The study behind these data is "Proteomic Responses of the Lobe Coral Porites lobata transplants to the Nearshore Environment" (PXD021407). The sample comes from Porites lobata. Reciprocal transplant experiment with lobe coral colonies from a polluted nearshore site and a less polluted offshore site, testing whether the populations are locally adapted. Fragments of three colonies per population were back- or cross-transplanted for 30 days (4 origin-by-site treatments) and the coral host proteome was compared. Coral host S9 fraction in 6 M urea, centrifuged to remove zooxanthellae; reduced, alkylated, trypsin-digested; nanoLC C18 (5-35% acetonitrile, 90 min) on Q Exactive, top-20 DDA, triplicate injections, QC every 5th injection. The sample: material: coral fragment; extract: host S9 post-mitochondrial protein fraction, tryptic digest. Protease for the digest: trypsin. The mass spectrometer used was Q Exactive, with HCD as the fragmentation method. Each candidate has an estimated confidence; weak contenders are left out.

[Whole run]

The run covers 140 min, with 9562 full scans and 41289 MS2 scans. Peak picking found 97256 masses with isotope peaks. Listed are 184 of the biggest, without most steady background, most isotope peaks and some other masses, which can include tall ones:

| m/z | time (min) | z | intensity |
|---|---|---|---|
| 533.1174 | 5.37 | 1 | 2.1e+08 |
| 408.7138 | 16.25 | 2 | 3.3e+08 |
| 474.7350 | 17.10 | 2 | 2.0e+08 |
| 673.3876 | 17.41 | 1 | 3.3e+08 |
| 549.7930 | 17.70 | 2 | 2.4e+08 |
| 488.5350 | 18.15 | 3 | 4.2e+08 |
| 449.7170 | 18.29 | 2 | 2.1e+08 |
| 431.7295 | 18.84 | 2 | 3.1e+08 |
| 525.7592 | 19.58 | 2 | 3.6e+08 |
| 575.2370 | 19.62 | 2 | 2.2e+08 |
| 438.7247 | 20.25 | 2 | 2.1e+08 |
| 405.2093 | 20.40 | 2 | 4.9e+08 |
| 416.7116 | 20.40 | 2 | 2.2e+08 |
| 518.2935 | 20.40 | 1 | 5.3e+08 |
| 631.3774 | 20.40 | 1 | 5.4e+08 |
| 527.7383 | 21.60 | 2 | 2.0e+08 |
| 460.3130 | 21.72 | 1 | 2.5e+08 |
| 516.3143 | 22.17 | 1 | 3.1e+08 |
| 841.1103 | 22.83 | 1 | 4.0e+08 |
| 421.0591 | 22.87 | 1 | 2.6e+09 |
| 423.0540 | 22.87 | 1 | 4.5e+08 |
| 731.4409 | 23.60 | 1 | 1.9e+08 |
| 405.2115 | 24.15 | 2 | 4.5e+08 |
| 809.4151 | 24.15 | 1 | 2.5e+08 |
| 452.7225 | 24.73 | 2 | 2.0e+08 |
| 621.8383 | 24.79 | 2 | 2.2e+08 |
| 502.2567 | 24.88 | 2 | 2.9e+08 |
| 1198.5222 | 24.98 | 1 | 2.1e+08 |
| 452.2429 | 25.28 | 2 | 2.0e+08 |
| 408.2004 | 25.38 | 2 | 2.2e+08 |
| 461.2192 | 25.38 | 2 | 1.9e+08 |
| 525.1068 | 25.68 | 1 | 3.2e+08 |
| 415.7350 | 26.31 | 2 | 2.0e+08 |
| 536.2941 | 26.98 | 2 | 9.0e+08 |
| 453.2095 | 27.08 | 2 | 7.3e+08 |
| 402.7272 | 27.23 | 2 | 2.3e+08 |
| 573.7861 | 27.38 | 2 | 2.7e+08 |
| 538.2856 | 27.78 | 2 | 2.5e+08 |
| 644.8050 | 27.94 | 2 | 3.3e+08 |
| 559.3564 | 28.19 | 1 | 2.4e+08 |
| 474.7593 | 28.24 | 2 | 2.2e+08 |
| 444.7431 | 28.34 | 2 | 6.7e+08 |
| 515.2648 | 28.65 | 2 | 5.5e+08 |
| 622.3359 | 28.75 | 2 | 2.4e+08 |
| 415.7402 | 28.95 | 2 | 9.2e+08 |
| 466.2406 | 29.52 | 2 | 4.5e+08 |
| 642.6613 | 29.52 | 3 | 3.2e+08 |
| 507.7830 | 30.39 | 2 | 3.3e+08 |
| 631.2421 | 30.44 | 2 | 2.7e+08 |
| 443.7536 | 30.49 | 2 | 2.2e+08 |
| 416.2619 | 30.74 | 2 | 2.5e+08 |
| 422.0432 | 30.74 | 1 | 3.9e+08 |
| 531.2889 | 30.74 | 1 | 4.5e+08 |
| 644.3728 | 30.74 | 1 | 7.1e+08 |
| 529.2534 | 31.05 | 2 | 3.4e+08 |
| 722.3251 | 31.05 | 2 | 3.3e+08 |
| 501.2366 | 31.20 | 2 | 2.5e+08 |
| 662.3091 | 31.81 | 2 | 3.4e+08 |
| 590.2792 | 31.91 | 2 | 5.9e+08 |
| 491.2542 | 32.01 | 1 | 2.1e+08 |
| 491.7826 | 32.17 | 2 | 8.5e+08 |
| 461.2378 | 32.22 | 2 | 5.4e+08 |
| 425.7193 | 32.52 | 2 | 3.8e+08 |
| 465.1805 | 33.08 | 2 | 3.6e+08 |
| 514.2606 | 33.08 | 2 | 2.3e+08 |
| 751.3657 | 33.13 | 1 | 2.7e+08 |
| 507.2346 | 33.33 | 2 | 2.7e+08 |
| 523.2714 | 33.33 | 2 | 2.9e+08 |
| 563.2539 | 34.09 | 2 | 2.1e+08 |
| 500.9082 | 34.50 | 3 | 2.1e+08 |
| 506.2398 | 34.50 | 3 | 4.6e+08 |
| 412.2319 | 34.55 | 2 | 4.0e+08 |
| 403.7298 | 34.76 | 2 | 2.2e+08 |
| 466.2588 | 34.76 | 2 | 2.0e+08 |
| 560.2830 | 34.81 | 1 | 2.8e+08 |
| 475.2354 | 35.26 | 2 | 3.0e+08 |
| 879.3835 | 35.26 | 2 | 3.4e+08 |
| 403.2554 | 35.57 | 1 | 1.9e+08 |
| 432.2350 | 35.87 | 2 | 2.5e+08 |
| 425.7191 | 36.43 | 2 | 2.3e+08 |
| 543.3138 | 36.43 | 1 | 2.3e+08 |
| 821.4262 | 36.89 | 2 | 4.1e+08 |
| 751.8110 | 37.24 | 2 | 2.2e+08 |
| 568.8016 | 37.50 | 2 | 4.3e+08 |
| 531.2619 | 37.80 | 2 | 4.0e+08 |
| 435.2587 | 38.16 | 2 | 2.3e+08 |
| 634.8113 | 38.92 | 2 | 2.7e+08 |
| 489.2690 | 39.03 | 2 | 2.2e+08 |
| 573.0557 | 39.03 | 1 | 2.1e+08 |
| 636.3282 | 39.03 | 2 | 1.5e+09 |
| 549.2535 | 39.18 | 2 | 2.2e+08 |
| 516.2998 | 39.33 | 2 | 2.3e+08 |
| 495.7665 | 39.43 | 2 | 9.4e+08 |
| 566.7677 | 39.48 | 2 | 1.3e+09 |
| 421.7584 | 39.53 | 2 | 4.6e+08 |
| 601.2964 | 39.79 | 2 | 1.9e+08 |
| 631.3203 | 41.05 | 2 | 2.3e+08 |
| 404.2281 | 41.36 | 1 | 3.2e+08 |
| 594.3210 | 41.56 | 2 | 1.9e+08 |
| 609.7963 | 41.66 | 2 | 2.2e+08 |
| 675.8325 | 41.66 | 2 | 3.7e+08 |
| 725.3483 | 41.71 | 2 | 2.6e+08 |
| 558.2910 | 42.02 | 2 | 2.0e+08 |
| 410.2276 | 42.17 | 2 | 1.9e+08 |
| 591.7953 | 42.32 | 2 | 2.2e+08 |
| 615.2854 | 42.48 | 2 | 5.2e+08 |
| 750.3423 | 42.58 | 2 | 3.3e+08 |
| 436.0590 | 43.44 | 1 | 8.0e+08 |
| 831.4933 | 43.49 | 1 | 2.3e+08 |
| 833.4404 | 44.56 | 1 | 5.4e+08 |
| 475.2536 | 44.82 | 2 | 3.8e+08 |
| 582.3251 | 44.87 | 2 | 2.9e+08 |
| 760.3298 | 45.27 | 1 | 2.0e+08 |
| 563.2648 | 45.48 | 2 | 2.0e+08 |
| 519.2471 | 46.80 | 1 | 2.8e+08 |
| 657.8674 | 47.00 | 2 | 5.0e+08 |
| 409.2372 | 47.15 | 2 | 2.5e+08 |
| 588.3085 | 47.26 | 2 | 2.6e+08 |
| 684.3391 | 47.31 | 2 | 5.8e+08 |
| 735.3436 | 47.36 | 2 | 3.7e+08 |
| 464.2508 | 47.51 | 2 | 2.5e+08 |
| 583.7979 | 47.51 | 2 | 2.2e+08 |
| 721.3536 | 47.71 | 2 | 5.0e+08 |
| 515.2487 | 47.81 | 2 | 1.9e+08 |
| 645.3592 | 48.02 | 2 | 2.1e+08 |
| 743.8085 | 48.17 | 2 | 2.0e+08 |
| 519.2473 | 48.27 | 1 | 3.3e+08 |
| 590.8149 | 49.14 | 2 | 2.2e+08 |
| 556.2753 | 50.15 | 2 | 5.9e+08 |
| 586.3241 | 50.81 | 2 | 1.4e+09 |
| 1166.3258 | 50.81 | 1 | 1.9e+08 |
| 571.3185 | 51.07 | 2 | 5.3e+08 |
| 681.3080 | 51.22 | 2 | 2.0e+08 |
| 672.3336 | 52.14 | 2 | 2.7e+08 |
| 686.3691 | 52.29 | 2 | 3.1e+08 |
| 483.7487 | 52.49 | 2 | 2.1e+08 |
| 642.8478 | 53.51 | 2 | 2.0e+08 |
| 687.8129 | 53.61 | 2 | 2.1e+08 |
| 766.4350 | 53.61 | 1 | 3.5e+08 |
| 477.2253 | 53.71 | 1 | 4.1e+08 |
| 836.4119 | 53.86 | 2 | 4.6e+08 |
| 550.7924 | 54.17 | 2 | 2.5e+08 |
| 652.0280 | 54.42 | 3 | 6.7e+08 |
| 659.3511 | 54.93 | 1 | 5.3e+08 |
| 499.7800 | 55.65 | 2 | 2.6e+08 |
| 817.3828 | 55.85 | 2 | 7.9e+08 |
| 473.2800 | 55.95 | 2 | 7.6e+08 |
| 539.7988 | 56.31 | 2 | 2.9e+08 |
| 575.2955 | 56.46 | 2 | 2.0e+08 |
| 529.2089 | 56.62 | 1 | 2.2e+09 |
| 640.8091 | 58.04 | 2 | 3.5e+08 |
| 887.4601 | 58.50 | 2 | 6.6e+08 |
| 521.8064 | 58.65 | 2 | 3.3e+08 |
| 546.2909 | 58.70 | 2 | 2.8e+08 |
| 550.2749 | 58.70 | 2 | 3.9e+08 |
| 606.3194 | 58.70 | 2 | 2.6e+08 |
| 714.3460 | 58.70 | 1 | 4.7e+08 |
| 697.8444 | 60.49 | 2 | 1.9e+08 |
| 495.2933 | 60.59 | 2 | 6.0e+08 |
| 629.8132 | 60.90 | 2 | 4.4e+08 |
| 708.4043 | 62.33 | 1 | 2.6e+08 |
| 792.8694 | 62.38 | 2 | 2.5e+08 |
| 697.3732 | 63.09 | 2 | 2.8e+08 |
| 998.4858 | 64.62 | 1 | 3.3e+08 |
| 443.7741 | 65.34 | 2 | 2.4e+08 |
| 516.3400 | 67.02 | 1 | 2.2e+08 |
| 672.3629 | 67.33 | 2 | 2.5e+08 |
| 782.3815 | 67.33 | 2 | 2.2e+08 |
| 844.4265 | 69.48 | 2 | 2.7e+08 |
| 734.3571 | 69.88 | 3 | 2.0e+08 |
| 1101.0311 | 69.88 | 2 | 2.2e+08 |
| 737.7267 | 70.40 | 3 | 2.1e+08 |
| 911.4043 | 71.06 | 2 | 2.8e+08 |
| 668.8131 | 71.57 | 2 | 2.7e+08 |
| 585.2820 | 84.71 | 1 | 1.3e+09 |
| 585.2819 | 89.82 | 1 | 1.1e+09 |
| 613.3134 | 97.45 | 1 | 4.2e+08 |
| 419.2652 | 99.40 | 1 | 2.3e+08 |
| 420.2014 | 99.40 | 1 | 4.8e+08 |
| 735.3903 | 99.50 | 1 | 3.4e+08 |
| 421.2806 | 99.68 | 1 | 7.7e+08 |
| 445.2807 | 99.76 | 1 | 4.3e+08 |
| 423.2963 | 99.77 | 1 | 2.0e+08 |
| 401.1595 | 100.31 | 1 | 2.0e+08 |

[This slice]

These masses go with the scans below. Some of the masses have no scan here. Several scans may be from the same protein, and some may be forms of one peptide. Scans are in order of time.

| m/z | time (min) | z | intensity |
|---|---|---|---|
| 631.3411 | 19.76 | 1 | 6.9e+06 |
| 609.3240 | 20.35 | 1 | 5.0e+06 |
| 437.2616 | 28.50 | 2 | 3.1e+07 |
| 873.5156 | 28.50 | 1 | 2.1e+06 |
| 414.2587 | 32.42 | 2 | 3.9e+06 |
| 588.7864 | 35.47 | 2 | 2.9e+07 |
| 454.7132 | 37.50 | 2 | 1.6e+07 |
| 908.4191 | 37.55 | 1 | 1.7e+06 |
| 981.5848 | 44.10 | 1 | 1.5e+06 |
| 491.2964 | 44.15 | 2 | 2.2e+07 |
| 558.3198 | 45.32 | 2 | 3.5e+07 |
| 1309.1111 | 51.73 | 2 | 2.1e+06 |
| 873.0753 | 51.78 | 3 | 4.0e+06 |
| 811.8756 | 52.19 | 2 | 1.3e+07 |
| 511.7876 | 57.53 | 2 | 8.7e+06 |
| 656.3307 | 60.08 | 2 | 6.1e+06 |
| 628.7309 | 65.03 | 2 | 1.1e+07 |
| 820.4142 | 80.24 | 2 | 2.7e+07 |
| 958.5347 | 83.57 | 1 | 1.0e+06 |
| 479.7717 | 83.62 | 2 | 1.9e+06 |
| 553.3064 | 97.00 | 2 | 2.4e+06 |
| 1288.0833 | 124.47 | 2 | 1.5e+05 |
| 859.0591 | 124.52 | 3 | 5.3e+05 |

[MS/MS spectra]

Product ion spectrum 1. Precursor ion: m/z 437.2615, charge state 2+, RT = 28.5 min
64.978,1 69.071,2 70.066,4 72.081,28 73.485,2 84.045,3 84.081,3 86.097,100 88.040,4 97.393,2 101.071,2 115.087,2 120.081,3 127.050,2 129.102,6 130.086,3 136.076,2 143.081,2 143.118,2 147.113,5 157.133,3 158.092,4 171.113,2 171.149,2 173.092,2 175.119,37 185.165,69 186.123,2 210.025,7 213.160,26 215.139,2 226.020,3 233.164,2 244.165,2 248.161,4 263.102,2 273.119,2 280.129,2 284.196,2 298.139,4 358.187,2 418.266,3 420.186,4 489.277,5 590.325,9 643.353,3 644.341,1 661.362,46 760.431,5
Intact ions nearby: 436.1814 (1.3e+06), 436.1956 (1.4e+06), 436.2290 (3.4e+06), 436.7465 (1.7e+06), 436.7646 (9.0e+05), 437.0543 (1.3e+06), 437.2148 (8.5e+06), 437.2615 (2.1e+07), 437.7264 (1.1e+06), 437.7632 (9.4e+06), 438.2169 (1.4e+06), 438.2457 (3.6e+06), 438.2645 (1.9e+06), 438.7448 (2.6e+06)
Peak assignments: Imm-V = 72.081 | Imm-L/I = 86.097 | int. VA-28 = 143.118 | y1-17 = 158.092 | int. VA = 171.113 | int. AT = 173.092 | y1 = 175.119 | a2 = 185.165 | b2 = 213.160 | b3 = 284.196 | y4 = 489.277 | y5 = 590.325 | y6-18 = 643.353 | y6-17 = 644.341 | y6 = 661.362 | y7 = 760.431
Shortlist:
1) IVATSNLR - 98%

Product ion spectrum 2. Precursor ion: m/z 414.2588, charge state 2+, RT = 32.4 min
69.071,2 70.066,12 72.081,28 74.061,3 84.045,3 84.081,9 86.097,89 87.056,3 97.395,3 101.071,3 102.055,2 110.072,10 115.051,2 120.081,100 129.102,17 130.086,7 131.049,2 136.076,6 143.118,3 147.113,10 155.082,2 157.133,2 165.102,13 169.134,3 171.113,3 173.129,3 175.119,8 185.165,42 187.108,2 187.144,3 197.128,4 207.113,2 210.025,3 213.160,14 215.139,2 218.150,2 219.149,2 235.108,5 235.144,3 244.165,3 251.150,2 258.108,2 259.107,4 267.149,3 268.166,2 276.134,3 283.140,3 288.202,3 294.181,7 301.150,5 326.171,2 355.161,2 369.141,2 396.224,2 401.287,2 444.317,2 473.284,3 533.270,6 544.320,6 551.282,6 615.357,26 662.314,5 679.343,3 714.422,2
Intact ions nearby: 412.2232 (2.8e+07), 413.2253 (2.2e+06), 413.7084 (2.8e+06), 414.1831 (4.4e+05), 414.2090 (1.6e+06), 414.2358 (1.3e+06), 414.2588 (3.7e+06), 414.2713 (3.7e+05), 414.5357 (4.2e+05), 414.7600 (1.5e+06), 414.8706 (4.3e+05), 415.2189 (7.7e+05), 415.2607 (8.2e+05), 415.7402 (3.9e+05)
Peak assignments: Imm-V = 72.081 | Imm-L/I = 86.097 | Imm-N = 87.056 | int. VA-28 = 143.118 | int. VA = 171.113 | y1 = 175.119 | a2 = 185.165 | b2 = 213.160 | y2 = 288.202 | y4 = 473.284 | y5 = 544.320 | y6 = 615.357 | y7 = 714.422
Shortlist:
1) IVAAANLR - 85%

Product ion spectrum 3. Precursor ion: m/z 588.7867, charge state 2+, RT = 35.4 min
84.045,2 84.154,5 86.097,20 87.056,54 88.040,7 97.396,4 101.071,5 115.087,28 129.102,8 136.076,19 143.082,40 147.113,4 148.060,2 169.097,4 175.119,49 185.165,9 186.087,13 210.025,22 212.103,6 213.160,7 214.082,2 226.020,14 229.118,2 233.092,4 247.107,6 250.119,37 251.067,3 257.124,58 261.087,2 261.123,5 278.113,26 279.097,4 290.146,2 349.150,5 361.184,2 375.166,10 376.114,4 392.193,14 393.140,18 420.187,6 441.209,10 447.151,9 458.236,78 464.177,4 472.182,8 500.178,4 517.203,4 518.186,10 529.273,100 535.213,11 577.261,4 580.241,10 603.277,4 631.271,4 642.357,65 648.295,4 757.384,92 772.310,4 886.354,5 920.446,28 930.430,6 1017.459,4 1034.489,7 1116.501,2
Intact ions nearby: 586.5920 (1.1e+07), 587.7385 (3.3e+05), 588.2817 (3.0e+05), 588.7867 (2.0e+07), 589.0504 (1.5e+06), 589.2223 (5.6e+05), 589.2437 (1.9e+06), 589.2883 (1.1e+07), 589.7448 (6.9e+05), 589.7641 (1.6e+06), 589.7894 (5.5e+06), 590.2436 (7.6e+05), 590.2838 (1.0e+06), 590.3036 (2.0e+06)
Peak assignments: Imm-L/I = 86.097 | Imm-N = 87.056 | Imm-D = 88.040 | a2 = 115.087 | Imm-Y = 136.076 | b2 = 143.082 | int. AP = 169.097 | y1 = 175.119 | int. AN = 186.087 | int. DI = 229.118 | int. NY-28 = 250.119 | b3 = 257.124 | int. NY = 278.113 | int. YD = 279.097 | y2 = 290.146 | int. ANY = 349.150 | y3 = 361.184 | a4 = 392.193 | int. NYD = 393.140 | b4 = 420.187 | y4-17 = 441.209 | y4 = 458.236 | int. ANYD = 464.177 | b5-18 = 517.203 | b5-17 = 518.186 | y5 = 529.273 | b5 = 535.213 | b6-17 = 631.271 | y6 = 642.357 | b6 = 648.295 | y7 = 757.384 | y8 = 920.446 | y9-17 = 1017.459 | y9 = 1034.489
Shortlist:
1) AANYDIAPADR - 99%

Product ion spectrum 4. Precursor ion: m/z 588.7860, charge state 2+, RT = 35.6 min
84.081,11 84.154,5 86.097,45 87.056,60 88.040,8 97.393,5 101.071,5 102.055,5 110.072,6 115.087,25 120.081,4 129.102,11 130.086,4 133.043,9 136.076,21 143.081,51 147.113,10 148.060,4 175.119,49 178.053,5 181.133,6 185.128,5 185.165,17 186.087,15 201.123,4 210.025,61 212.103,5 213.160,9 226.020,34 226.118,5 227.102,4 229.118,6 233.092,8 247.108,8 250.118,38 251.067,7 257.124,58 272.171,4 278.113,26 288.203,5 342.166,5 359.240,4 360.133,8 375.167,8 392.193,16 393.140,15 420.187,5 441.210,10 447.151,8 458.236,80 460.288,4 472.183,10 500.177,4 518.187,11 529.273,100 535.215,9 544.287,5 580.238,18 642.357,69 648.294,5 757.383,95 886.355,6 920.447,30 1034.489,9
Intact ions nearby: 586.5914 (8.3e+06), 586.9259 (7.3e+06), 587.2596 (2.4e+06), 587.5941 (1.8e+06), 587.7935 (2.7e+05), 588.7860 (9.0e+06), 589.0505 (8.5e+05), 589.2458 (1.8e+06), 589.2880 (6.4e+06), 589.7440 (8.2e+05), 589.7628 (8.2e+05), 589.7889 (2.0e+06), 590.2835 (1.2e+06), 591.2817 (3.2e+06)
Same precursor as scan 3 and at about the same time. The peaks in common include that scan's b6, y1, y4, y5, y6, y7, y8 and y9.
Peak assignments: Imm-L/I = 86.097 | Imm-N = 87.056 | Imm-D = 88.040 | a2 = 115.087 | Imm-Y = 136.076 | b2 = 143.081 | y1 = 175.119 | int. IA = 185.128 | int. AN = 186.087 | int. DI-28 = 201.123 | int. DI = 229.118 | int. NY-28 = 250.118 | b3 = 257.124 | int. NY = 278.113 | a4 = 392.193 | int. NYD = 393.140 | b4 = 420.187 | y4-17 = 441.210 | y4 = 458.236 | b5-17 = 518.187 | y5 = 529.273 | b5 = 535.215 | y6 = 642.357 | b6 = 648.294 | y7 = 757.383 | y8 = 920.447 | y9 = 1034.489
Shortlist:
1) AANYDIAPADR - 99%

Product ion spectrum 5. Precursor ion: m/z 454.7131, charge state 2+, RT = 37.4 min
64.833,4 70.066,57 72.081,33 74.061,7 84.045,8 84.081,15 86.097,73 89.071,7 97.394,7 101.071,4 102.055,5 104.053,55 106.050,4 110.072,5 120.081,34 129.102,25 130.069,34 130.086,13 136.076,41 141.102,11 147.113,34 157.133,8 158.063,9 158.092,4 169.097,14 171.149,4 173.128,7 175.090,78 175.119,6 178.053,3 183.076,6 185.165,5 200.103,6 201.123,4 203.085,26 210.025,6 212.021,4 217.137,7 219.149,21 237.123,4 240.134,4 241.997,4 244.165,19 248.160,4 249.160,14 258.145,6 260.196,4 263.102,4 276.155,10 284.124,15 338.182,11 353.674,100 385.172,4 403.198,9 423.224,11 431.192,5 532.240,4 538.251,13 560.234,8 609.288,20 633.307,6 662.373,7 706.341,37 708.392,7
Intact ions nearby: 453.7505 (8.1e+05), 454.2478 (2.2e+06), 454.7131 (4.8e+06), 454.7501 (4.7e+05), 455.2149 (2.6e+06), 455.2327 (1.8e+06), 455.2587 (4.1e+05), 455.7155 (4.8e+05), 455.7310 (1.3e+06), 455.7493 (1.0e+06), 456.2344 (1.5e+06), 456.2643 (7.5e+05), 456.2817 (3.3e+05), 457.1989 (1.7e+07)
Peak assignments: Imm-P = 70.066 | Imm-E-18 = 84.045 | Imm-K-17 = 84.081 | Imm-E = 102.055 | Imm-M = 104.053 | Imm-F = 120.081 | y1-18 = 129.102 | y1-17 = 130.086 | int. AP-28 = 141.102 | y1 = 147.113 | int. AP = 169.097 | a2 = 175.090 | b2 = 203.085 | int. APA = 240.134 | y2-18 = 258.145 | int. DF = 263.102 | y2 = 276.155 | int. PAD = 284.124 | y6^2+ = 353.674 | y3 = 423.224 | int. PADF = 431.192 | y4 = 538.251 | int. PADFE = 560.234 | y5 = 609.288 | y6 = 706.341
Shortlist:
1) MAPADFEK - 99%

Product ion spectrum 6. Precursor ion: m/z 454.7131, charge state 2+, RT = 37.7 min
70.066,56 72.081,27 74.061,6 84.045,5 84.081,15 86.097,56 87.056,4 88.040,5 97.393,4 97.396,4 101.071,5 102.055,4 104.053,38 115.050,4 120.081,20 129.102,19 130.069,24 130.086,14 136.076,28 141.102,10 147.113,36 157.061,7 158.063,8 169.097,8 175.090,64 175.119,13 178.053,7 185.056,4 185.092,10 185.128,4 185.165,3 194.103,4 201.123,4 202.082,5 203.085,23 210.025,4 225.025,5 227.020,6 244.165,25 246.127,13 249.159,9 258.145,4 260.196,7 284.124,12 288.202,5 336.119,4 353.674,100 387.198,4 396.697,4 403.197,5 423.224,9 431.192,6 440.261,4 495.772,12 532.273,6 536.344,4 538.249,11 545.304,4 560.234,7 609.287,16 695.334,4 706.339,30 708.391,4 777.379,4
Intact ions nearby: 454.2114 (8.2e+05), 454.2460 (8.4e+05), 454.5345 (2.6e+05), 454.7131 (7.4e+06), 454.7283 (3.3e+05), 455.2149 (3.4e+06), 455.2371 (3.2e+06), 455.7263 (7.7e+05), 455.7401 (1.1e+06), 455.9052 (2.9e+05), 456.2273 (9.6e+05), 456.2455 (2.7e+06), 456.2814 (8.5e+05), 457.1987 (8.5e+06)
The same precursor as scan 5 and at about the same time. Recurring here: that scan's b2, y1, y3, y4, y5, y6 and y6^2+.
Peak assignments: Imm-P = 70.066 | Imm-E-18 = 84.045 | Imm-K-17 = 84.081 | Imm-D = 88.040 | Imm-E = 102.055 | Imm-M = 104.053 | Imm-F = 120.081 | y1-18 = 129.102 | y1-17 = 130.086 | int. AP-28 = 141.102 | y1 = 147.113 | int. AP = 169.097 | a2 = 175.090 | b2 = 203.085 | y2-18 = 258.145 | int. PAD = 284.124 | y6^2+ = 353.674 | y3 = 423.224 | int. PADF = 431.192 | y4 = 538.249 | int. PADFE = 560.234 | y5 = 609.287 | y6 = 706.339 | y7 = 777.379
Shortlist:
1) MAPADFEK - 99%

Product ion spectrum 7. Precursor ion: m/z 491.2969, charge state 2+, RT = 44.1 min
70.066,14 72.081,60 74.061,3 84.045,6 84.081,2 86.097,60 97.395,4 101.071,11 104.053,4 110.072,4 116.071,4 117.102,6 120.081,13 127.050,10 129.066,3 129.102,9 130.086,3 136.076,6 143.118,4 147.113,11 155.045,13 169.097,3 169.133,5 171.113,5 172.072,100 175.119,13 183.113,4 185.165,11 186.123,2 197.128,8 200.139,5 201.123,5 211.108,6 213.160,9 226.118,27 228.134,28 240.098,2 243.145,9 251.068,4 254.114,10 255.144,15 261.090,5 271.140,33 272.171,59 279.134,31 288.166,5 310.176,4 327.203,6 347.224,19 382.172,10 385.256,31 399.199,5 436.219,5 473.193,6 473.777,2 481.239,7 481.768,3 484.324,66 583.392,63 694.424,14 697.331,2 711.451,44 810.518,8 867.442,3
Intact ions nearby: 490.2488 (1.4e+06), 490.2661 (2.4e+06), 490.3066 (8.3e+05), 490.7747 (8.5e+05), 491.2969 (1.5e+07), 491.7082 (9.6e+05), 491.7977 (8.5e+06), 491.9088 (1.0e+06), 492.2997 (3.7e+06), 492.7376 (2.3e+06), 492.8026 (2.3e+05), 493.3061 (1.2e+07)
Peak assignments: Imm-P = 70.066 | Imm-V = 72.081 | Imm-Q-17 = 84.045 | Imm-L/I = 86.097 | Imm-Q = 101.071 | b2-17 = 155.045 | b2 = 172.072 | y1 = 175.119 | int. VL-28 = 185.165 | int. VQ-28 = 200.139 | int. VL = 213.160 | int. VQ = 228.134 | a3 = 243.145 | b3-17 = 254.114 | y2-17 = 255.144 | b3 = 271.140 | y2 = 272.171 | int. VQV = 327.203 | b4-17 = 382.172 | y3 = 385.256 | b4 = 399.199 | b5-17 = 481.239 | y4 = 484.324 | y5 = 583.392 | y6-17 = 694.424 | y6 = 711.451 | y7 = 810.518
Shortlist:
1) GNVQVVLPR - 99%

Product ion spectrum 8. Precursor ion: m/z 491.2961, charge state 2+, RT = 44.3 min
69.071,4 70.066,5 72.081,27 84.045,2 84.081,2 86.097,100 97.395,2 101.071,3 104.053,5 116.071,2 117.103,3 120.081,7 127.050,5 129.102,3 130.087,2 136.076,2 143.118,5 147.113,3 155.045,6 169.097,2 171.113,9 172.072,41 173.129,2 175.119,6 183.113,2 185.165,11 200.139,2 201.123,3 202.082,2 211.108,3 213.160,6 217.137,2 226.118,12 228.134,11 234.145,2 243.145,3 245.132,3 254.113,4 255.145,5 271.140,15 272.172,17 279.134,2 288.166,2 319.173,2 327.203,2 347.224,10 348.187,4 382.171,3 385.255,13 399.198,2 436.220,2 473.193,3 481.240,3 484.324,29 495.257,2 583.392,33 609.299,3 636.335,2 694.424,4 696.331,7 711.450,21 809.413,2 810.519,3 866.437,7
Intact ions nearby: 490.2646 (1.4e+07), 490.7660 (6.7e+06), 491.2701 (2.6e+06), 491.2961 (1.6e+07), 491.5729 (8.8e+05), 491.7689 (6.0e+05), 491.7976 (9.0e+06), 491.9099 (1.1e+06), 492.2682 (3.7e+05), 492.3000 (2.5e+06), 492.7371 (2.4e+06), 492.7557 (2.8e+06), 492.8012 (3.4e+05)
Same precursor as scan 7 and at about the same time. The peaks in common include that scan's b4, y1, y2, y3, y4, y5, y6 and y7.
Peak assignments: Imm-P = 70.066 | Imm-V = 72.081 | Imm-Q-17 = 84.045 | Imm-L/I = 86.097 | Imm-Q = 101.071 | b2-17 = 155.045 | b2 = 172.072 | y1 = 175.119 | int. VL-28 = 185.165 | int. VQ-28 = 200.139 | int. VL = 213.160 | int. VQ = 228.134 | a3 = 243.145 | b3-17 = 254.113 | y2-17 = 255.145 | b3 = 271.140 | y2 = 272.172 | int. VQV = 327.203 | b4-17 = 382.171 | y3 = 385.255 | b4 = 399.198 | b5-17 = 481.240 | y4 = 484.324 | y5 = 583.392 | y6-17 = 694.424 | y6 = 711.450 | y7 = 810.519
Shortlist:
1) GNVQVVLPR - 99%

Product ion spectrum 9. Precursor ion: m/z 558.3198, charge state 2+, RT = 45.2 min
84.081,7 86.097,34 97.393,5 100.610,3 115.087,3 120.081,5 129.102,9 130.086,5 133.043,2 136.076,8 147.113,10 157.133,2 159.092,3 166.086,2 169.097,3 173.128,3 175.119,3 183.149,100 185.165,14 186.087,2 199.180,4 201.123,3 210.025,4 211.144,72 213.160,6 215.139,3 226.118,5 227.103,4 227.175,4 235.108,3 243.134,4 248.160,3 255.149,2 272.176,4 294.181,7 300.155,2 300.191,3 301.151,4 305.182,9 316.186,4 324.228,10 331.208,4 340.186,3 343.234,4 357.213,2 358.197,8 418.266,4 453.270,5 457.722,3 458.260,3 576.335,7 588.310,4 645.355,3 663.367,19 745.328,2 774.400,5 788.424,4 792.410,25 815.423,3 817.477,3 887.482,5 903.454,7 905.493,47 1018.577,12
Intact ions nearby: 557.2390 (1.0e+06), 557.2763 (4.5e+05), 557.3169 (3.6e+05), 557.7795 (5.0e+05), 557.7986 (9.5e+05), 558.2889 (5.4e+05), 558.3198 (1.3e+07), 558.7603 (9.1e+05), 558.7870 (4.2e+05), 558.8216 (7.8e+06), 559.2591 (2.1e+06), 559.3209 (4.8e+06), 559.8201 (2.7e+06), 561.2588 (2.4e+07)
Peak assignments: Imm-K-17 = 84.081 | Imm-L/I = 86.097 | y1-18 = 129.102 | y1-17 = 130.086 | y1 = 147.113 | a2 = 183.149 | int. LL-28 = 199.180 | b2 = 211.144 | int. TL = 215.139 | int. LL = 227.175 | int. LE = 243.134 | y2 = 248.160 | y3 = 305.182 | b3 = 324.228 | y4 = 418.266 | b4 = 453.270 | y6 = 576.335 | y7-18 = 645.355 | y7 = 663.367 | y8-18 = 774.400 | y8 = 792.410 | y9-18 = 887.482 | y9 = 905.493 | y10 = 1018.577
Shortlist:
1) PLLESGTLGTK - 99%

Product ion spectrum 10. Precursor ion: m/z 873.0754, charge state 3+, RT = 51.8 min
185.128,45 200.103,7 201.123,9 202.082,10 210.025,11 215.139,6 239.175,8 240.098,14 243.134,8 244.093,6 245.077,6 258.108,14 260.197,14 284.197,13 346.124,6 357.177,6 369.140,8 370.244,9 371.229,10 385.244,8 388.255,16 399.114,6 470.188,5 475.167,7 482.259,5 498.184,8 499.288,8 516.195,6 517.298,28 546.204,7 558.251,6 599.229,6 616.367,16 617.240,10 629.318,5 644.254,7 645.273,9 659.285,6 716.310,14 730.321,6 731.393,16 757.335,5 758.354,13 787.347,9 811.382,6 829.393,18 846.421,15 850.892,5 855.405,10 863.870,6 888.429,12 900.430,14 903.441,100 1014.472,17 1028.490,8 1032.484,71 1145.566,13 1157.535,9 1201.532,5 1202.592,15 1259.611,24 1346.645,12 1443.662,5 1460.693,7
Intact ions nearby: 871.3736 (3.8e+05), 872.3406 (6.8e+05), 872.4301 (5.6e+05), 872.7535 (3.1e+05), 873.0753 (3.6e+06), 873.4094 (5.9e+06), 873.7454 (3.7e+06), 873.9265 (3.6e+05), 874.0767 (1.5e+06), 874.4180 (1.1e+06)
Peak assignments: b2 = 185.128 | int. AQ = 200.103 | int. VT = 201.123 | int. NS = 202.082 | int. LE-28 = 215.139 | int. QE-18 = 240.098 | int. LE = 243.134 | int. EN = 244.093 | int. DE = 245.077 | int. QE = 258.108 | y2 = 260.197 | b3 = 284.197 | int. TDE = 346.124 | int. VEQ = 357.177 | y3-18 = 370.244 | y3-17 = 371.229 | b4 = 385.244 | y3 = 388.255 | int. TDEE = 475.167 | b5-18 = 482.259 | y4-18 = 499.288 | y4 = 517.298 | y5 = 616.367 | b6 = 629.318 | y6 = 731.393 | b7 = 758.354 | b8-18 = 811.382 | b8 = 829.393 | y7 = 846.421 | b9 = 900.430 | y8 = 903.441 | y9-18 = 1014.472 | b10 = 1028.490 | y9 = 1032.484 | y10 = 1145.566 | b11 = 1157.535 | y11 = 1202.592 | y12 = 1259.611 | y13 = 1346.645 | y14-17 = 1443.662 | y14 = 1460.693
Shortlist:
1) IAVTDEEAAQENSGGLEGDDVEQIK - 99%

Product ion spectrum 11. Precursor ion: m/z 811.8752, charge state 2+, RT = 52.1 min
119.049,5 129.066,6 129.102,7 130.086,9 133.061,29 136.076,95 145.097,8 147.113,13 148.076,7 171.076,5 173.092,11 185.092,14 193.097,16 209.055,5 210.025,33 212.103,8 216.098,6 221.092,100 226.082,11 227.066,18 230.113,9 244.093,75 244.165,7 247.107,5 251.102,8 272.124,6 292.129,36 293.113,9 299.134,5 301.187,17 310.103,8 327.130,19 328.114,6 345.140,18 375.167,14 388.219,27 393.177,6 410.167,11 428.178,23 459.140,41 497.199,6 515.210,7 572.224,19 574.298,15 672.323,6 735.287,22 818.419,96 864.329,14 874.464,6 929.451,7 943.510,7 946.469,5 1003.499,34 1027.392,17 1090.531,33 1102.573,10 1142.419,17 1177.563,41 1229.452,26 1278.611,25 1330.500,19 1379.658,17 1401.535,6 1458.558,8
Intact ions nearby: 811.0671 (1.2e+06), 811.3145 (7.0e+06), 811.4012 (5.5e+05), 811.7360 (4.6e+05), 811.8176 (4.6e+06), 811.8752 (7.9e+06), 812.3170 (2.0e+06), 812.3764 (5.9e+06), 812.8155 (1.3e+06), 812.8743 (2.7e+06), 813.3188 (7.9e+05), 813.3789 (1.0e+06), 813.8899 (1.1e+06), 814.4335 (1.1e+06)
Peak assignments: y1-18 = 129.102 | y1-17 = 130.086 | y1 = 147.113 | int. QT-18 = 212.103 | a2 = 216.098 | b2-18 = 226.082 | b2-17 = 227.066 | int. QT = 230.113 | b2 = 244.093 | y2 = 244.165 | y3 = 301.187 | b3-18 = 327.130 | b3-17 = 328.114 | b3 = 345.140 | y4 = 388.219 | b4-18 = 428.178 | b5-18 = 515.210 | y5 = 574.298 | y7 = 818.419 | y8-17 = 929.451 | y8 = 946.469 | y9 = 1003.499 | y10 = 1090.531 | y11 = 1177.563 | y12 = 1278.611 | y13 = 1379.658
Shortlist:
1) DQTTSSGQPFWSGPK - 99%

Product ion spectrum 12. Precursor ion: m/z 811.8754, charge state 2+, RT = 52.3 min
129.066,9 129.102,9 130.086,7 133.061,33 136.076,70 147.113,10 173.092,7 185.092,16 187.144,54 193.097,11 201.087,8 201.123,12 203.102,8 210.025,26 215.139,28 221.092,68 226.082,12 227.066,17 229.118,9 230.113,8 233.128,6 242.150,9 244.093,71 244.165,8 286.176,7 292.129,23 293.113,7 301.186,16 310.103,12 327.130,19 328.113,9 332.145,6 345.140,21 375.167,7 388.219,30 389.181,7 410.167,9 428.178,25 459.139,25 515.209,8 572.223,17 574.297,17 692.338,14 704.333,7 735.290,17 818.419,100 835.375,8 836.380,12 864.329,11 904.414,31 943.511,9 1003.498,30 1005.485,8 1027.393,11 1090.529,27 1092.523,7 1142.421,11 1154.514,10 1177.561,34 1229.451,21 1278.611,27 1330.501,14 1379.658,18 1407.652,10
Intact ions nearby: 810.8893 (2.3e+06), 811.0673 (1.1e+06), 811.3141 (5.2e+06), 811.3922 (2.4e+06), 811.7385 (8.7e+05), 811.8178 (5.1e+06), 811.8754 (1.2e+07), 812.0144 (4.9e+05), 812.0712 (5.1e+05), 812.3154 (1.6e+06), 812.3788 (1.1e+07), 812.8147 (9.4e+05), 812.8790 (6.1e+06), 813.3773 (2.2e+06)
Same precursor as scan 11 and at about the same time. Shared peaks include scan 11's y4, y5, y7, y9, y10, y11, y12 and y13.
Peak assignments: y1-18 = 129.102 | y1-17 = 130.086 | y1 = 147.113 | int. TT-18 = 185.092 | int. TT = 203.102 | b2-18 = 226.082 | b2-17 = 227.066 | int. QT = 230.113 | b2 = 244.093 | y2 = 244.165 | y3 = 301.186 | b3-18 = 327.130 | b3-17 = 328.113 | b3 = 345.140 | y4 = 388.219 | b4-18 = 428.178 | b5-18 = 515.209 | y5 = 574.297 | y6-17 = 704.333 | y7 = 818.419 | y9 = 1003.498 | y10 = 1090.529 | y11 = 1177.561 | y12 = 1278.611 | y13 = 1379.658
Shortlist:
1) DQTTSSGQPFWSGPK - 99%

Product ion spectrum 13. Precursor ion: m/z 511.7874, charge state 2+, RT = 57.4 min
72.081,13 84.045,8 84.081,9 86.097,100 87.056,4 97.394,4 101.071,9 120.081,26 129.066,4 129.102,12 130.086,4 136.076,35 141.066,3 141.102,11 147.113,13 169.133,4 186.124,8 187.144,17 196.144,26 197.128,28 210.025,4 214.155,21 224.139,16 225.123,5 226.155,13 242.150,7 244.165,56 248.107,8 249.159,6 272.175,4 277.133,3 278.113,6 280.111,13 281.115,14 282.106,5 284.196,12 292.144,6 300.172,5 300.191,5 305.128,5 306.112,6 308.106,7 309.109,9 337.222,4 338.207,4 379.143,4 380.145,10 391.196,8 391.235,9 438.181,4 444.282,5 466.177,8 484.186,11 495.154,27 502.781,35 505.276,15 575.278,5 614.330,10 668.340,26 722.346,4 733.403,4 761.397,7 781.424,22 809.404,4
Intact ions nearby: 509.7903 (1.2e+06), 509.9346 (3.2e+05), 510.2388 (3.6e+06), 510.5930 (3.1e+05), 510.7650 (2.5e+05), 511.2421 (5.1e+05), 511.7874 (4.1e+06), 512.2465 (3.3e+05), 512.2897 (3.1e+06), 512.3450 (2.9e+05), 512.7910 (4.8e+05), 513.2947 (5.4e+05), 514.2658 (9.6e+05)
Peak assignments: Imm-Q-17 = 84.045 | Imm-K-17 = 84.081 | Imm-L/I = 86.097 | Imm-N = 87.056 | a1 = 101.071 | Imm-F = 120.081 | y1-18 = 129.102 | y1-17 = 130.086 | Imm-Y = 136.076 | y1 = 147.113 | a2 = 214.155 | b2-18 = 224.139 | b2-17 = 225.123 | y2-18 = 226.155 | b2 = 242.150 | y2 = 244.165 | int. YN = 278.113 | b3-18 = 337.222 | b3-17 = 338.207 | int. LYN = 391.196 | y3 = 391.235 | precursor-18^2+ = 502.781 | y4 = 505.276 | b5-18 = 614.330 | y5 = 668.340 | b6-18 = 761.397 | y6 = 781.424
Shortlist:
1) QLLYNFPK - 99%

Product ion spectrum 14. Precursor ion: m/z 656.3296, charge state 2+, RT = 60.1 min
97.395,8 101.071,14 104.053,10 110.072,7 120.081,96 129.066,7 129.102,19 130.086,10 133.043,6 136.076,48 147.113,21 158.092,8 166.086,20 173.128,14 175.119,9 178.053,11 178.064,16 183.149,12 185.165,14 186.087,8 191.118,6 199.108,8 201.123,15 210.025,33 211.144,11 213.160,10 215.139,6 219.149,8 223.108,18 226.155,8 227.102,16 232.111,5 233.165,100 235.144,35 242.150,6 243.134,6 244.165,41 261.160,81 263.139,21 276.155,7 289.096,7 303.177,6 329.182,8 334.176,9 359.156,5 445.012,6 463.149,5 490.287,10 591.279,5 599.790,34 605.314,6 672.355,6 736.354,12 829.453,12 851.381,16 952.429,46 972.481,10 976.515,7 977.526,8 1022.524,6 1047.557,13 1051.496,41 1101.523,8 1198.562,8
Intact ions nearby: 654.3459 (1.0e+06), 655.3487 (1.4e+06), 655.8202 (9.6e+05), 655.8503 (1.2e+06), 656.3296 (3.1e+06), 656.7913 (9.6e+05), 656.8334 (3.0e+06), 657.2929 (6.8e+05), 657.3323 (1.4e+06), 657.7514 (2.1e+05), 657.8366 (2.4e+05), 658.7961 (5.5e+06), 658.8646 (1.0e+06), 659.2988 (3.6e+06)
Peak assignments: Imm-M = 104.053 | Imm-F = 120.081 | y1-18 = 129.102 | y1-17 = 130.086 | y1 = 147.113 | int. VT-28 = 173.128 | int. VT = 201.123 | int. TI = 215.139 | a2 = 233.165 | int. IE = 243.134 | b2 = 261.160 | y2 = 276.155 | int. TDMD = 463.149 | y4 = 490.287 | y10-17^2+ = 591.279 | y10^2+ = 599.790 | y5 = 605.314 | y6 = 736.354 | y7 = 851.381 | y8 = 952.429 | y9 = 1051.496 | y10 = 1198.562
Shortlist:
1) LFVTDMDTIEK - 99%

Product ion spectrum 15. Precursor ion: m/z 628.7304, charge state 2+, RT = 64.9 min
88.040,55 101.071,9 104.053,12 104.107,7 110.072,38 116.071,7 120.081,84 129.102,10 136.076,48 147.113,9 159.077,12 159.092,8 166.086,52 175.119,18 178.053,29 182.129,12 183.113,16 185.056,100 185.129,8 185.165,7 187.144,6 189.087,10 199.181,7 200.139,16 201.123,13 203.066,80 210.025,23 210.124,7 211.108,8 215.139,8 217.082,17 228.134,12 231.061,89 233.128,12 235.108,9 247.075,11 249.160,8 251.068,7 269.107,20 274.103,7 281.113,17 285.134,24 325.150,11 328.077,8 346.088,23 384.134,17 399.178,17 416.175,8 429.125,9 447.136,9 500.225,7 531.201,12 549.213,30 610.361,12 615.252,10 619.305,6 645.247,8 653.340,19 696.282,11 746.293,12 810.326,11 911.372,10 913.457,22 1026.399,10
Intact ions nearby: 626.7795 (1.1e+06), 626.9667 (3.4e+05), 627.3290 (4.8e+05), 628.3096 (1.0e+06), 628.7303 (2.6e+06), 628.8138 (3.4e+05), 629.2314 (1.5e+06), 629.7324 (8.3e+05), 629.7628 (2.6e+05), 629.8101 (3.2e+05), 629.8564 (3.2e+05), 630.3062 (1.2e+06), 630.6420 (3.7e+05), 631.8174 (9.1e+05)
Peak assignments: a1 = 88.040 | Imm-M = 104.053 | Imm-H = 110.072 | Imm-F = 120.081 | y1 = 166.086 | int. DT-28 = 189.087 | a2 = 203.066 | int. DT = 217.082 | b2 = 231.061 | int. MD = 247.075 | int. HM = 269.107 | y2 = 281.113 | int. FH = 285.134 | b3-18 = 328.077 | b3 = 346.088 | int. HMD = 384.134 | int. NFH = 399.178 | int. FHM = 416.175 | b4-18 = 429.125 | b4 = 447.136 | int. TNFH = 500.225 | y4-18 = 531.201 | y4 = 549.213 | y5 = 696.282 | y6 = 810.326 | y7 = 911.372 | y8 = 1026.399
Shortlist:
1) DDDTNFHMDF - 99%

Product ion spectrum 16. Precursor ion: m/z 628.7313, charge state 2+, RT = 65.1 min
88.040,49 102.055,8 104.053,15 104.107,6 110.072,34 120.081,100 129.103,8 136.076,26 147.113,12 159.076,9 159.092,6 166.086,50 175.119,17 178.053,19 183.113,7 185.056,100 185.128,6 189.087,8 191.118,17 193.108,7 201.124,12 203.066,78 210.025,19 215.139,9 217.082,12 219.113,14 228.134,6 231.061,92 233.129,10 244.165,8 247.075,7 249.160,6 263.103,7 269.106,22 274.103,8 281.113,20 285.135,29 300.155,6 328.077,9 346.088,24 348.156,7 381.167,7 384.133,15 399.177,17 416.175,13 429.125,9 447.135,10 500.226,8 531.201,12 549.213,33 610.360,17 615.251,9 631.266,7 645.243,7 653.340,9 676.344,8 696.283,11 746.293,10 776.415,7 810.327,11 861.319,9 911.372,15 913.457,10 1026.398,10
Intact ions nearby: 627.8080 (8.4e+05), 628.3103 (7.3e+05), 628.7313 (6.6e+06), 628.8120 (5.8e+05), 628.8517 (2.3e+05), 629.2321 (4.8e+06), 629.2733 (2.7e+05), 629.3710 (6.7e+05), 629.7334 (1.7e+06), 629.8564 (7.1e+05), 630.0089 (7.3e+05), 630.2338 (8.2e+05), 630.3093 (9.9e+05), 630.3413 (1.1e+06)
The same precursor as scan 15 and at about the same time. Shared peaks include that scan's b4, y1, y2, y4, y5, y6, y7 and y8.
Peak assignments: a1 = 88.040 | Imm-M = 104.053 | Imm-H = 110.072 | Imm-F = 120.081 | y1 = 166.086 | int. DT-28 = 189.087 | a2 = 203.066 | int. DT = 217.082 | b2 = 231.061 | int. MD = 247.075 | y2-18 = 263.103 | int. HM = 269.106 | y2 = 281.113 | int. FH = 285.135 | b3-18 = 328.077 | b3 = 346.088 | int. HMD = 384.133 | int. NFH = 399.177 | int. FHM = 416.175 | b4-18 = 429.125 | b4 = 447.135 | int. TNFH = 500.226 | y4-18 = 531.201 | y4 = 549.213 | y5 = 696.283 | y6 = 810.327 | y7 = 911.372 | y8 = 1026.398
Shortlist:
1) DDDTNFHMDF - 99%

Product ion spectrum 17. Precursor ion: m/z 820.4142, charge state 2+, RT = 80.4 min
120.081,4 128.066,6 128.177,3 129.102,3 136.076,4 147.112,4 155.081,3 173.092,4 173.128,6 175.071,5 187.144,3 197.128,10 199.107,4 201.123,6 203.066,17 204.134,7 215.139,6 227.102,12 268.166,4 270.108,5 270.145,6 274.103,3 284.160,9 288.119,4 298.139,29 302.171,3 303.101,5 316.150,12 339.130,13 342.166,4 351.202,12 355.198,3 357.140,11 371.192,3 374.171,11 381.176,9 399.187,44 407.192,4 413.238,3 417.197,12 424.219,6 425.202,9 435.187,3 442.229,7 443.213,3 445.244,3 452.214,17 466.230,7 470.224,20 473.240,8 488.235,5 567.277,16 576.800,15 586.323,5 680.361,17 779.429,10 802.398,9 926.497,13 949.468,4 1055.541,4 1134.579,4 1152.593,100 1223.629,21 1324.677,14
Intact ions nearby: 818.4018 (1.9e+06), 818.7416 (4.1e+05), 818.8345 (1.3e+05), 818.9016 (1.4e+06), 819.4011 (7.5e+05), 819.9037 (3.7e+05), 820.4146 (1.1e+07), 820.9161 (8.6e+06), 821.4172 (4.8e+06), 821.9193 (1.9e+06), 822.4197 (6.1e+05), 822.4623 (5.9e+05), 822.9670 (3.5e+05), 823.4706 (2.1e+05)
Peak assignments: Imm-F = 120.081 | y1-18 = 129.102 | y1 = 147.112 | int. TA-18 = 155.081 | int. TA = 173.092 | int. SL-28 = 173.128 | a2 = 175.071 | int. LT-28 = 187.144 | int. LT-18 = 197.128 | int. PE-28 = 199.107 | int. SL = 201.123 | b2 = 203.066 | y2 = 204.134 | int. LT = 215.139 | int. PE = 227.102 | int. TAP = 270.145 | int. SLT-18 = 284.160 | b3-18 = 298.139 | int. SLT = 302.171 | b3 = 316.150 | y3 = 351.202 | int. PEF = 374.171 | b4-18 = 399.187 | b4 = 417.197 | y4 = 466.230 | b5-18 = 470.224 | int. PEFV = 473.240 | b5 = 488.235 | y5 = 567.277 | y10^2+ = 576.800 | int. PEFVL = 586.323 | y6 = 680.361 | y7 = 779.429 | y8 = 926.497 | y9 = 1055.541 | y10-18 = 1134.579 | y10 = 1152.593 | y11 = 1223.629 | y12 = 1324.677
Shortlist:
1) DSLTAPEFVLTDFGK - 99%

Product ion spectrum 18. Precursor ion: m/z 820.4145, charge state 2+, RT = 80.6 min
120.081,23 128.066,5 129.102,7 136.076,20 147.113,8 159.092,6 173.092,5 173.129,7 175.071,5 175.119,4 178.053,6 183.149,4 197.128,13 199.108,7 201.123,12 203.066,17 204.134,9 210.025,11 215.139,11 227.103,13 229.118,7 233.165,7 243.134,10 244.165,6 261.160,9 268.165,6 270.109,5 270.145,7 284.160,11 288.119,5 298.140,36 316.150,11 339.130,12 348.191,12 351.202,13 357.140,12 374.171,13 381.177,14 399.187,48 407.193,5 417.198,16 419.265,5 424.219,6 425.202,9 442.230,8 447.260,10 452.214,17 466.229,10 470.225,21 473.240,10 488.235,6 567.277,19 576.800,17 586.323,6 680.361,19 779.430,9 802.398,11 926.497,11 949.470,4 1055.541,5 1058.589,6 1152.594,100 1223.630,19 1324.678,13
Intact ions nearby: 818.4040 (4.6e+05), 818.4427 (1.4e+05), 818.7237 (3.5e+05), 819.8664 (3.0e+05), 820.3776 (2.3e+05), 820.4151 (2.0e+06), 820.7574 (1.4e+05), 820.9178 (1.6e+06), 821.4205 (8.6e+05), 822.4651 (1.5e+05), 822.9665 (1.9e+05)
The same precursor as scan 17 and at about the same time. Recurring here: scan 17's y6, y7, y8, y9, y10, y10^2+, y11 and y12.
Peak assignments: Imm-F = 120.081 | y1-18 = 129.102 | y1 = 147.113 | int. TA = 173.092 | int. SL-28 = 173.129 | a2 = 175.071 | int. LT-18 = 197.128 | int. PE-28 = 199.108 | int. SL = 201.123 | b2 = 203.066 | y2 = 204.134 | int. LT = 215.139 | int. PE = 227.103 | int. TAP = 270.145 | b3-18 = 298.140 | b3 = 316.150 | y3 = 351.202 | int. PEF = 374.171 | b4-18 = 399.187 | b4 = 417.198 | y4 = 466.229 | b5-18 = 470.225 | int. PEFV = 473.240 | b5 = 488.235 | y5 = 567.277 | y10^2+ = 576.800 | int. PEFVL = 586.323 | y6 = 680.361 | y7 = 779.430 | y8 = 926.497 | y9 = 1055.541 | y10 = 1152.594 | y11 = 1223.630 | y12 = 1324.678
Shortlist:
1) DSLTAPEFVLTDFGK - 99%

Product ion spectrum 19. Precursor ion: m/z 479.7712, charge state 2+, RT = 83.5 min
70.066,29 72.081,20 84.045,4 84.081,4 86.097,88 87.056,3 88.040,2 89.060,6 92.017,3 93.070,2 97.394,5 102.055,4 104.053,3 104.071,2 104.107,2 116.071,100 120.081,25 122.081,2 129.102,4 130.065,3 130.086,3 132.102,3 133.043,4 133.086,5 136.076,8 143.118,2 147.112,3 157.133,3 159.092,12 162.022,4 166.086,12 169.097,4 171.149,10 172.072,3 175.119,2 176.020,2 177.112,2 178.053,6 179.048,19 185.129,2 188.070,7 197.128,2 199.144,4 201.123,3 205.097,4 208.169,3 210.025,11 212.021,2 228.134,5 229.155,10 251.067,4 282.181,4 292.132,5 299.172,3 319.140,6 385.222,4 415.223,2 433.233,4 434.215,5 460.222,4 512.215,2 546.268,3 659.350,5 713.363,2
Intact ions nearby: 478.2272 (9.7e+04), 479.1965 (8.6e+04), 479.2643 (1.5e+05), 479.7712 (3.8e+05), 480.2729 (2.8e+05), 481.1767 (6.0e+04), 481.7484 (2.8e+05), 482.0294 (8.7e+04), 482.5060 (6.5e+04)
Peak assignments: Imm-P = 70.066 | Imm-L/I = 86.097 | a1 = 87.056 | y1 = 116.071 | Imm-F = 120.081 | int. LA-28 = 157.133 | b2 = 172.072 | int. LA = 185.129 | int. GF = 205.097 | int. IN = 228.134 | y2 = 229.155 | y3-18 = 282.181 | int. NLA = 299.172 | b3 = 319.140 | b5 = 546.268 | b6 = 659.350 | b7-17 = 713.363
Shortlist:
1) NGFINLALP - 99%

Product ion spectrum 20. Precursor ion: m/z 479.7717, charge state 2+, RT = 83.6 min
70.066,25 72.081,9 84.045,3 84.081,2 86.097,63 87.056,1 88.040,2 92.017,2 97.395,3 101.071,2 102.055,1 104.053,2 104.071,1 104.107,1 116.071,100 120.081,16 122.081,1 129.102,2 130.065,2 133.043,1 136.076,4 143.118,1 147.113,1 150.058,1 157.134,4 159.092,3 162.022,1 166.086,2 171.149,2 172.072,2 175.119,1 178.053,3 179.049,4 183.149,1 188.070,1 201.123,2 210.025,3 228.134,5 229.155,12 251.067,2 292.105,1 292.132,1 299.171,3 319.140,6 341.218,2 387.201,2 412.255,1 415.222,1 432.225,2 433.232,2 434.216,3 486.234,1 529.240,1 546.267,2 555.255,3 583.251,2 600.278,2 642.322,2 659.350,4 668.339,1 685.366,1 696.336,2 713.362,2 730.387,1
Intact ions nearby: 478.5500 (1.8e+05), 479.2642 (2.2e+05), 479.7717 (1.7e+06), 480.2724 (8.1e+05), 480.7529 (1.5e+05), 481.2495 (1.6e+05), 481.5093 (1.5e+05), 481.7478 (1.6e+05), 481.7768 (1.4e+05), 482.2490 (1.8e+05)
The same precursor as scan 19 and at about the same time. Recurring here: scan 19's b2, b3, b5, b6, y1 and y2.
Peak assignments: Imm-P = 70.066 | Imm-L/I = 86.097 | a1 = 87.056 | y1 = 116.071 | Imm-F = 120.081 | b2 = 172.072 | int. IN = 228.134 | y2 = 229.155 | int. NLA = 299.171 | b3 = 319.140 | int. INL = 341.218 | int. INLA = 412.255 | b4 = 432.225 | b5-17 = 529.240 | b5 = 546.267 | b6-17 = 642.322 | b6 = 659.350 | b7-17 = 713.362 | b7 = 730.387
Shortlist:
1) NGFINLALP - 99%

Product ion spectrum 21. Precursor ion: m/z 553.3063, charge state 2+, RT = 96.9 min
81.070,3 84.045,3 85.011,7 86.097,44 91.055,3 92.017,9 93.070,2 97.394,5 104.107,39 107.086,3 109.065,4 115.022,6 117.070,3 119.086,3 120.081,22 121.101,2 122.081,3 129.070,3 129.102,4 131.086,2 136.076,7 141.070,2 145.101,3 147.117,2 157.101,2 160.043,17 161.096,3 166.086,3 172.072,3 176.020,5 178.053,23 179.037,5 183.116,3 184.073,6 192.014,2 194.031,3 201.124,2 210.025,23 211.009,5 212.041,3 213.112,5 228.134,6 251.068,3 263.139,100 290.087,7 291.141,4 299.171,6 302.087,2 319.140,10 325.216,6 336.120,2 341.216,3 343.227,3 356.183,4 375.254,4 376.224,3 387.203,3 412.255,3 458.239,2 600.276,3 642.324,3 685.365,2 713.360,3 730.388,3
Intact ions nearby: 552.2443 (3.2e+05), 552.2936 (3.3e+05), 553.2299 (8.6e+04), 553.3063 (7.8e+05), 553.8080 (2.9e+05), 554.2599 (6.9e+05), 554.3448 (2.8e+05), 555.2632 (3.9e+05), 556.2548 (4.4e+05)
Relative to scan 20, the neutral mass is about 147.07 Da heavier. Recurring here: scan 20's b2, b3 and b7. Moved by the same mass: that scan's y1 to 263.139 (y2 here), y2 to 376.224 (y3 here).
Peak assignments: Imm-L/I = 86.097 | Imm-F = 120.081 | y1 = 166.086 | b2 = 172.072 | int. IN = 228.134 | y2 = 263.139 | a3 = 291.141 | int. NLA = 299.171 | b3 = 319.140 | int. INL = 341.216 | y3 = 376.224 | int. INLA = 412.255 | b6-17 = 642.324 | b7-17 = 713.360 | b7 = 730.388
Shortlist:
1) NGFINLALPF - 98%

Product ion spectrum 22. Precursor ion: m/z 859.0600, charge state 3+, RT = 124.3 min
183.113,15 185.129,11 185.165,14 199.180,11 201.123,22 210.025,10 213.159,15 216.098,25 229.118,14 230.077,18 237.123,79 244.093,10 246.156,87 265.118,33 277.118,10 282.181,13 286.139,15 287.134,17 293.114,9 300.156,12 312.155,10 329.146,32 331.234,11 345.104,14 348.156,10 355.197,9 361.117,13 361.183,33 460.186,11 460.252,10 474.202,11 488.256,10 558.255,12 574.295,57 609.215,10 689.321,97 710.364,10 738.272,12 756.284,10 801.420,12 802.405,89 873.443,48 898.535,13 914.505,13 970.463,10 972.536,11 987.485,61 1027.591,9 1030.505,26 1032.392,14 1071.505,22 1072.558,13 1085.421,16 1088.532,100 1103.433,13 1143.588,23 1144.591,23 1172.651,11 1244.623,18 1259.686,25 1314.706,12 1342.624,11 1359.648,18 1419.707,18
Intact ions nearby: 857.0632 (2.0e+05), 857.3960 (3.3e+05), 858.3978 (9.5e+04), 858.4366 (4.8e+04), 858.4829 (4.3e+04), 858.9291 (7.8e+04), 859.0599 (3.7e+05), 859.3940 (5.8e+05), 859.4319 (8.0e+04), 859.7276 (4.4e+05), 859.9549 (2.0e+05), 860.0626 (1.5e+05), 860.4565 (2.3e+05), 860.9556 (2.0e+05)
Peak assignments: int. VT-18 = 183.113 | int. AL = 185.129 | int. VT = 201.123 | int. TN = 216.098 | int. LD = 229.118 | int. ND = 230.077 | a2 = 237.123 | y2 = 246.156 | b2 = 265.118 | int. FE = 277.118 | int. LDG = 286.139 | int. TNA = 287.134 | int. ALD = 300.156 | int. DNV = 329.146 | int. NDD = 345.104 | int. FEA = 348.156 | y3 = 361.183 | y4 = 460.252 | y5 = 574.295 | b5 = 609.215 | y6 = 689.321 | b6-18 = 738.272 | b6 = 756.284 | y7 = 802.405 | y8 = 873.443 | y9-17 = 970.463 | y9 = 987.485 | b8 = 1032.392 | y10-17 = 1071.505 | b9-18 = 1085.421 | y10 = 1088.532 | b9 = 1103.433 | y12 = 1244.623 | y13-17 = 1342.624 | y13 = 1359.648
Shortlist:
1) TYNDDFFEALDGVTNALDNVDAR - 99%

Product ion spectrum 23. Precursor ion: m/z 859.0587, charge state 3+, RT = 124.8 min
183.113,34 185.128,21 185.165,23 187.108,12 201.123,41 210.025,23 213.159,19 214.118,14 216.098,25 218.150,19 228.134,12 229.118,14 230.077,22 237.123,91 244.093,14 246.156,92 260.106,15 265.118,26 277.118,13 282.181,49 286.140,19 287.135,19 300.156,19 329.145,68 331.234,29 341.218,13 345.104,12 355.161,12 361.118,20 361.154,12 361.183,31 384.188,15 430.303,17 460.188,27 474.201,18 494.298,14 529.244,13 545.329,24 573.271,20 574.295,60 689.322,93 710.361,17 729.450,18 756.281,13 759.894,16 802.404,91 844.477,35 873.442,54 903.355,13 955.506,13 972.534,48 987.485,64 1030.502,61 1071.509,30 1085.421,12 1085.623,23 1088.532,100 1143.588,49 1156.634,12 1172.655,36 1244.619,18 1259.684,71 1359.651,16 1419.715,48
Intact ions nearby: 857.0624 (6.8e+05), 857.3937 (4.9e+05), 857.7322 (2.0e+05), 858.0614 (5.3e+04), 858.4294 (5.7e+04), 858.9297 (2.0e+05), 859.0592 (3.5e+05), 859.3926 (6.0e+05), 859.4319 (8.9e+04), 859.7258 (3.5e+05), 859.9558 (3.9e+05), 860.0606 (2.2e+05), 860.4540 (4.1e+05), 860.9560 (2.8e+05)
The same precursor as scan 22 and at about the same time. The peaks in common include that scan's y5, y6, y7, y8, y9, y10, y12 and y13.
Peak assignments: int. AL = 185.128 | int. NV = 214.118 | int. TN = 216.098 | int. LD = 229.118 | int. ND = 230.077 | a2 = 237.123 | y2 = 246.156 | b2 = 265.118 | int. FE = 277.118 | int. LDG = 286.140 | int. TNA = 287.135 | int. ALD = 300.156 | int. DNV = 329.145 | int. NDD = 345.104 | b3-18 = 361.154 | y3 = 361.183 | y5 = 574.295 | y6 = 689.322 | b6 = 756.281 | y7 = 802.404 | y8 = 873.442 | b7 = 903.355 | y9 = 987.485 | y10-17 = 1071.509 | b9-18 = 1085.421 | y10 = 1088.532 | y12 = 1244.619 | y13 = 1359.651
Shortlist:
1) TYNDDFFEALDGVTNALDNVDAR - 99%
Looks chimeric with: VTVC[+57.0215]SSLQDALDVLAK, 2+, precursor 859.95. Ions: b2 = 201.123 | y2 = 218.150 | y3 = 331.234 | y4 = 430.303 | y5 = 545.329 | y7 = 729.450 | y8 = 844.477 | y9 = 972.534 | y10 = 1085.623 | y11 = 1172.655 | y12 = 1259.684 | y13 = 1419.715

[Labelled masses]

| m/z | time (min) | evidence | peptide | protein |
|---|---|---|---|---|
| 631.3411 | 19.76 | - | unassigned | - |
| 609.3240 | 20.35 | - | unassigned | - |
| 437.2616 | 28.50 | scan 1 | IVATSNLR | E1 ubiquitin-activating enzyme (A0ABN8NMJ7) |
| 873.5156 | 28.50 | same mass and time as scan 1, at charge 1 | IVATSNLR | E1 ubiquitin-activating enzyme (A0ABN8NMJ7) |
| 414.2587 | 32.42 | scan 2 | IVAAANLR | E1 ubiquitin-activating enzyme (A0ABN8NMJ7) |
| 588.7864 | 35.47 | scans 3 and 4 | AANYDIAPADR | E1 ubiquitin-activating enzyme (A0ABN8NMJ7) |
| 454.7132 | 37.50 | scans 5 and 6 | MAPADFEK | E1 ubiquitin-activating enzyme (A0ABN8NMJ7) |
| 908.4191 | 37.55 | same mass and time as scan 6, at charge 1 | MAPADFEK | E1 ubiquitin-activating enzyme (A0ABN8NMJ7) |
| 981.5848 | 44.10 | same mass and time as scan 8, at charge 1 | GNVQVVLPR | E1 ubiquitin-activating enzyme (A0ABN8NMJ7) |
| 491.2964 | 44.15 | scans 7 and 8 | GNVQVVLPR | E1 ubiquitin-activating enzyme (A0ABN8NMJ7) |
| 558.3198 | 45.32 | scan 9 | PLLESGTLGTK | E1 ubiquitin-activating enzyme (A0ABN8NMJ7) |
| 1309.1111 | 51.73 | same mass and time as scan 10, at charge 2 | IAVTDEEAAQENSGGLEGDDVEQIK | E1 ubiquitin-activating enzyme (A0ABN8NMJ7) |
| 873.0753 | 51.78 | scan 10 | IAVTDEEAAQENSGGLEGDDVEQIK | E1 ubiquitin-activating enzyme (A0ABN8NMJ7) |
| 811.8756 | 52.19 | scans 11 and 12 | DQTTSSGQPFWSGPK | E1 ubiquitin-activating enzyme (A0ABN8NMJ7) |
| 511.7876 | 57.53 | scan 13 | QLLYNFPK | E1 ubiquitin-activating enzyme (A0ABN8NMJ7) |
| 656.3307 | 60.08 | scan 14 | LFVTDMDTIEK | E1 ubiquitin-activating enzyme (A0ABN8NMJ7) |
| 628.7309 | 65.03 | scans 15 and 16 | DDDTNFHMDF | E1 ubiquitin-activating enzyme (A0ABN8NMJ7) |
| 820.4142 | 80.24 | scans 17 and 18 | DSLTAPEFVLTDFGK | E1 ubiquitin-activating enzyme (A0ABN8NMJ7) |
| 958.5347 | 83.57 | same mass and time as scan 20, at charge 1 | NGFINLALP | E1 ubiquitin-activating enzyme (A0ABN8NMJ7) |
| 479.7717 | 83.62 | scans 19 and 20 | NGFINLALP | E1 ubiquitin-activating enzyme (A0ABN8NMJ7) |
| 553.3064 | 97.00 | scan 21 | NGFINLALPF | E1 ubiquitin-activating enzyme (A0ABN8NMJ7) |
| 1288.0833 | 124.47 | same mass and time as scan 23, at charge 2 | TYNDDFFEALDGVTNALDNVDAR | E1 ubiquitin-activating enzyme (A0ABN8NMJ7) |
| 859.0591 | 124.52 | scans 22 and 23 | TYNDDFFEALDGVTNALDNVDAR | E1 ubiquitin-activating enzyme (A0ABN8NMJ7) |

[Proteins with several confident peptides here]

- Scans 1, 2, 3, 4, 5, 6, 7, 8, 9, 10, 11, 12, 13, 14, 15, 16, 17, 18, 19, 20, 21, 22 and 23: 15 peptides of E1 ubiquitin-activating enzyme (PLOB_00023557, A0ABN8NMJ7). These scans cover residues 8-22, 198-208, 257-279, 292-311, 422-444, 463-470, 505-529, 543-579 and 623-632 of its 757 residues.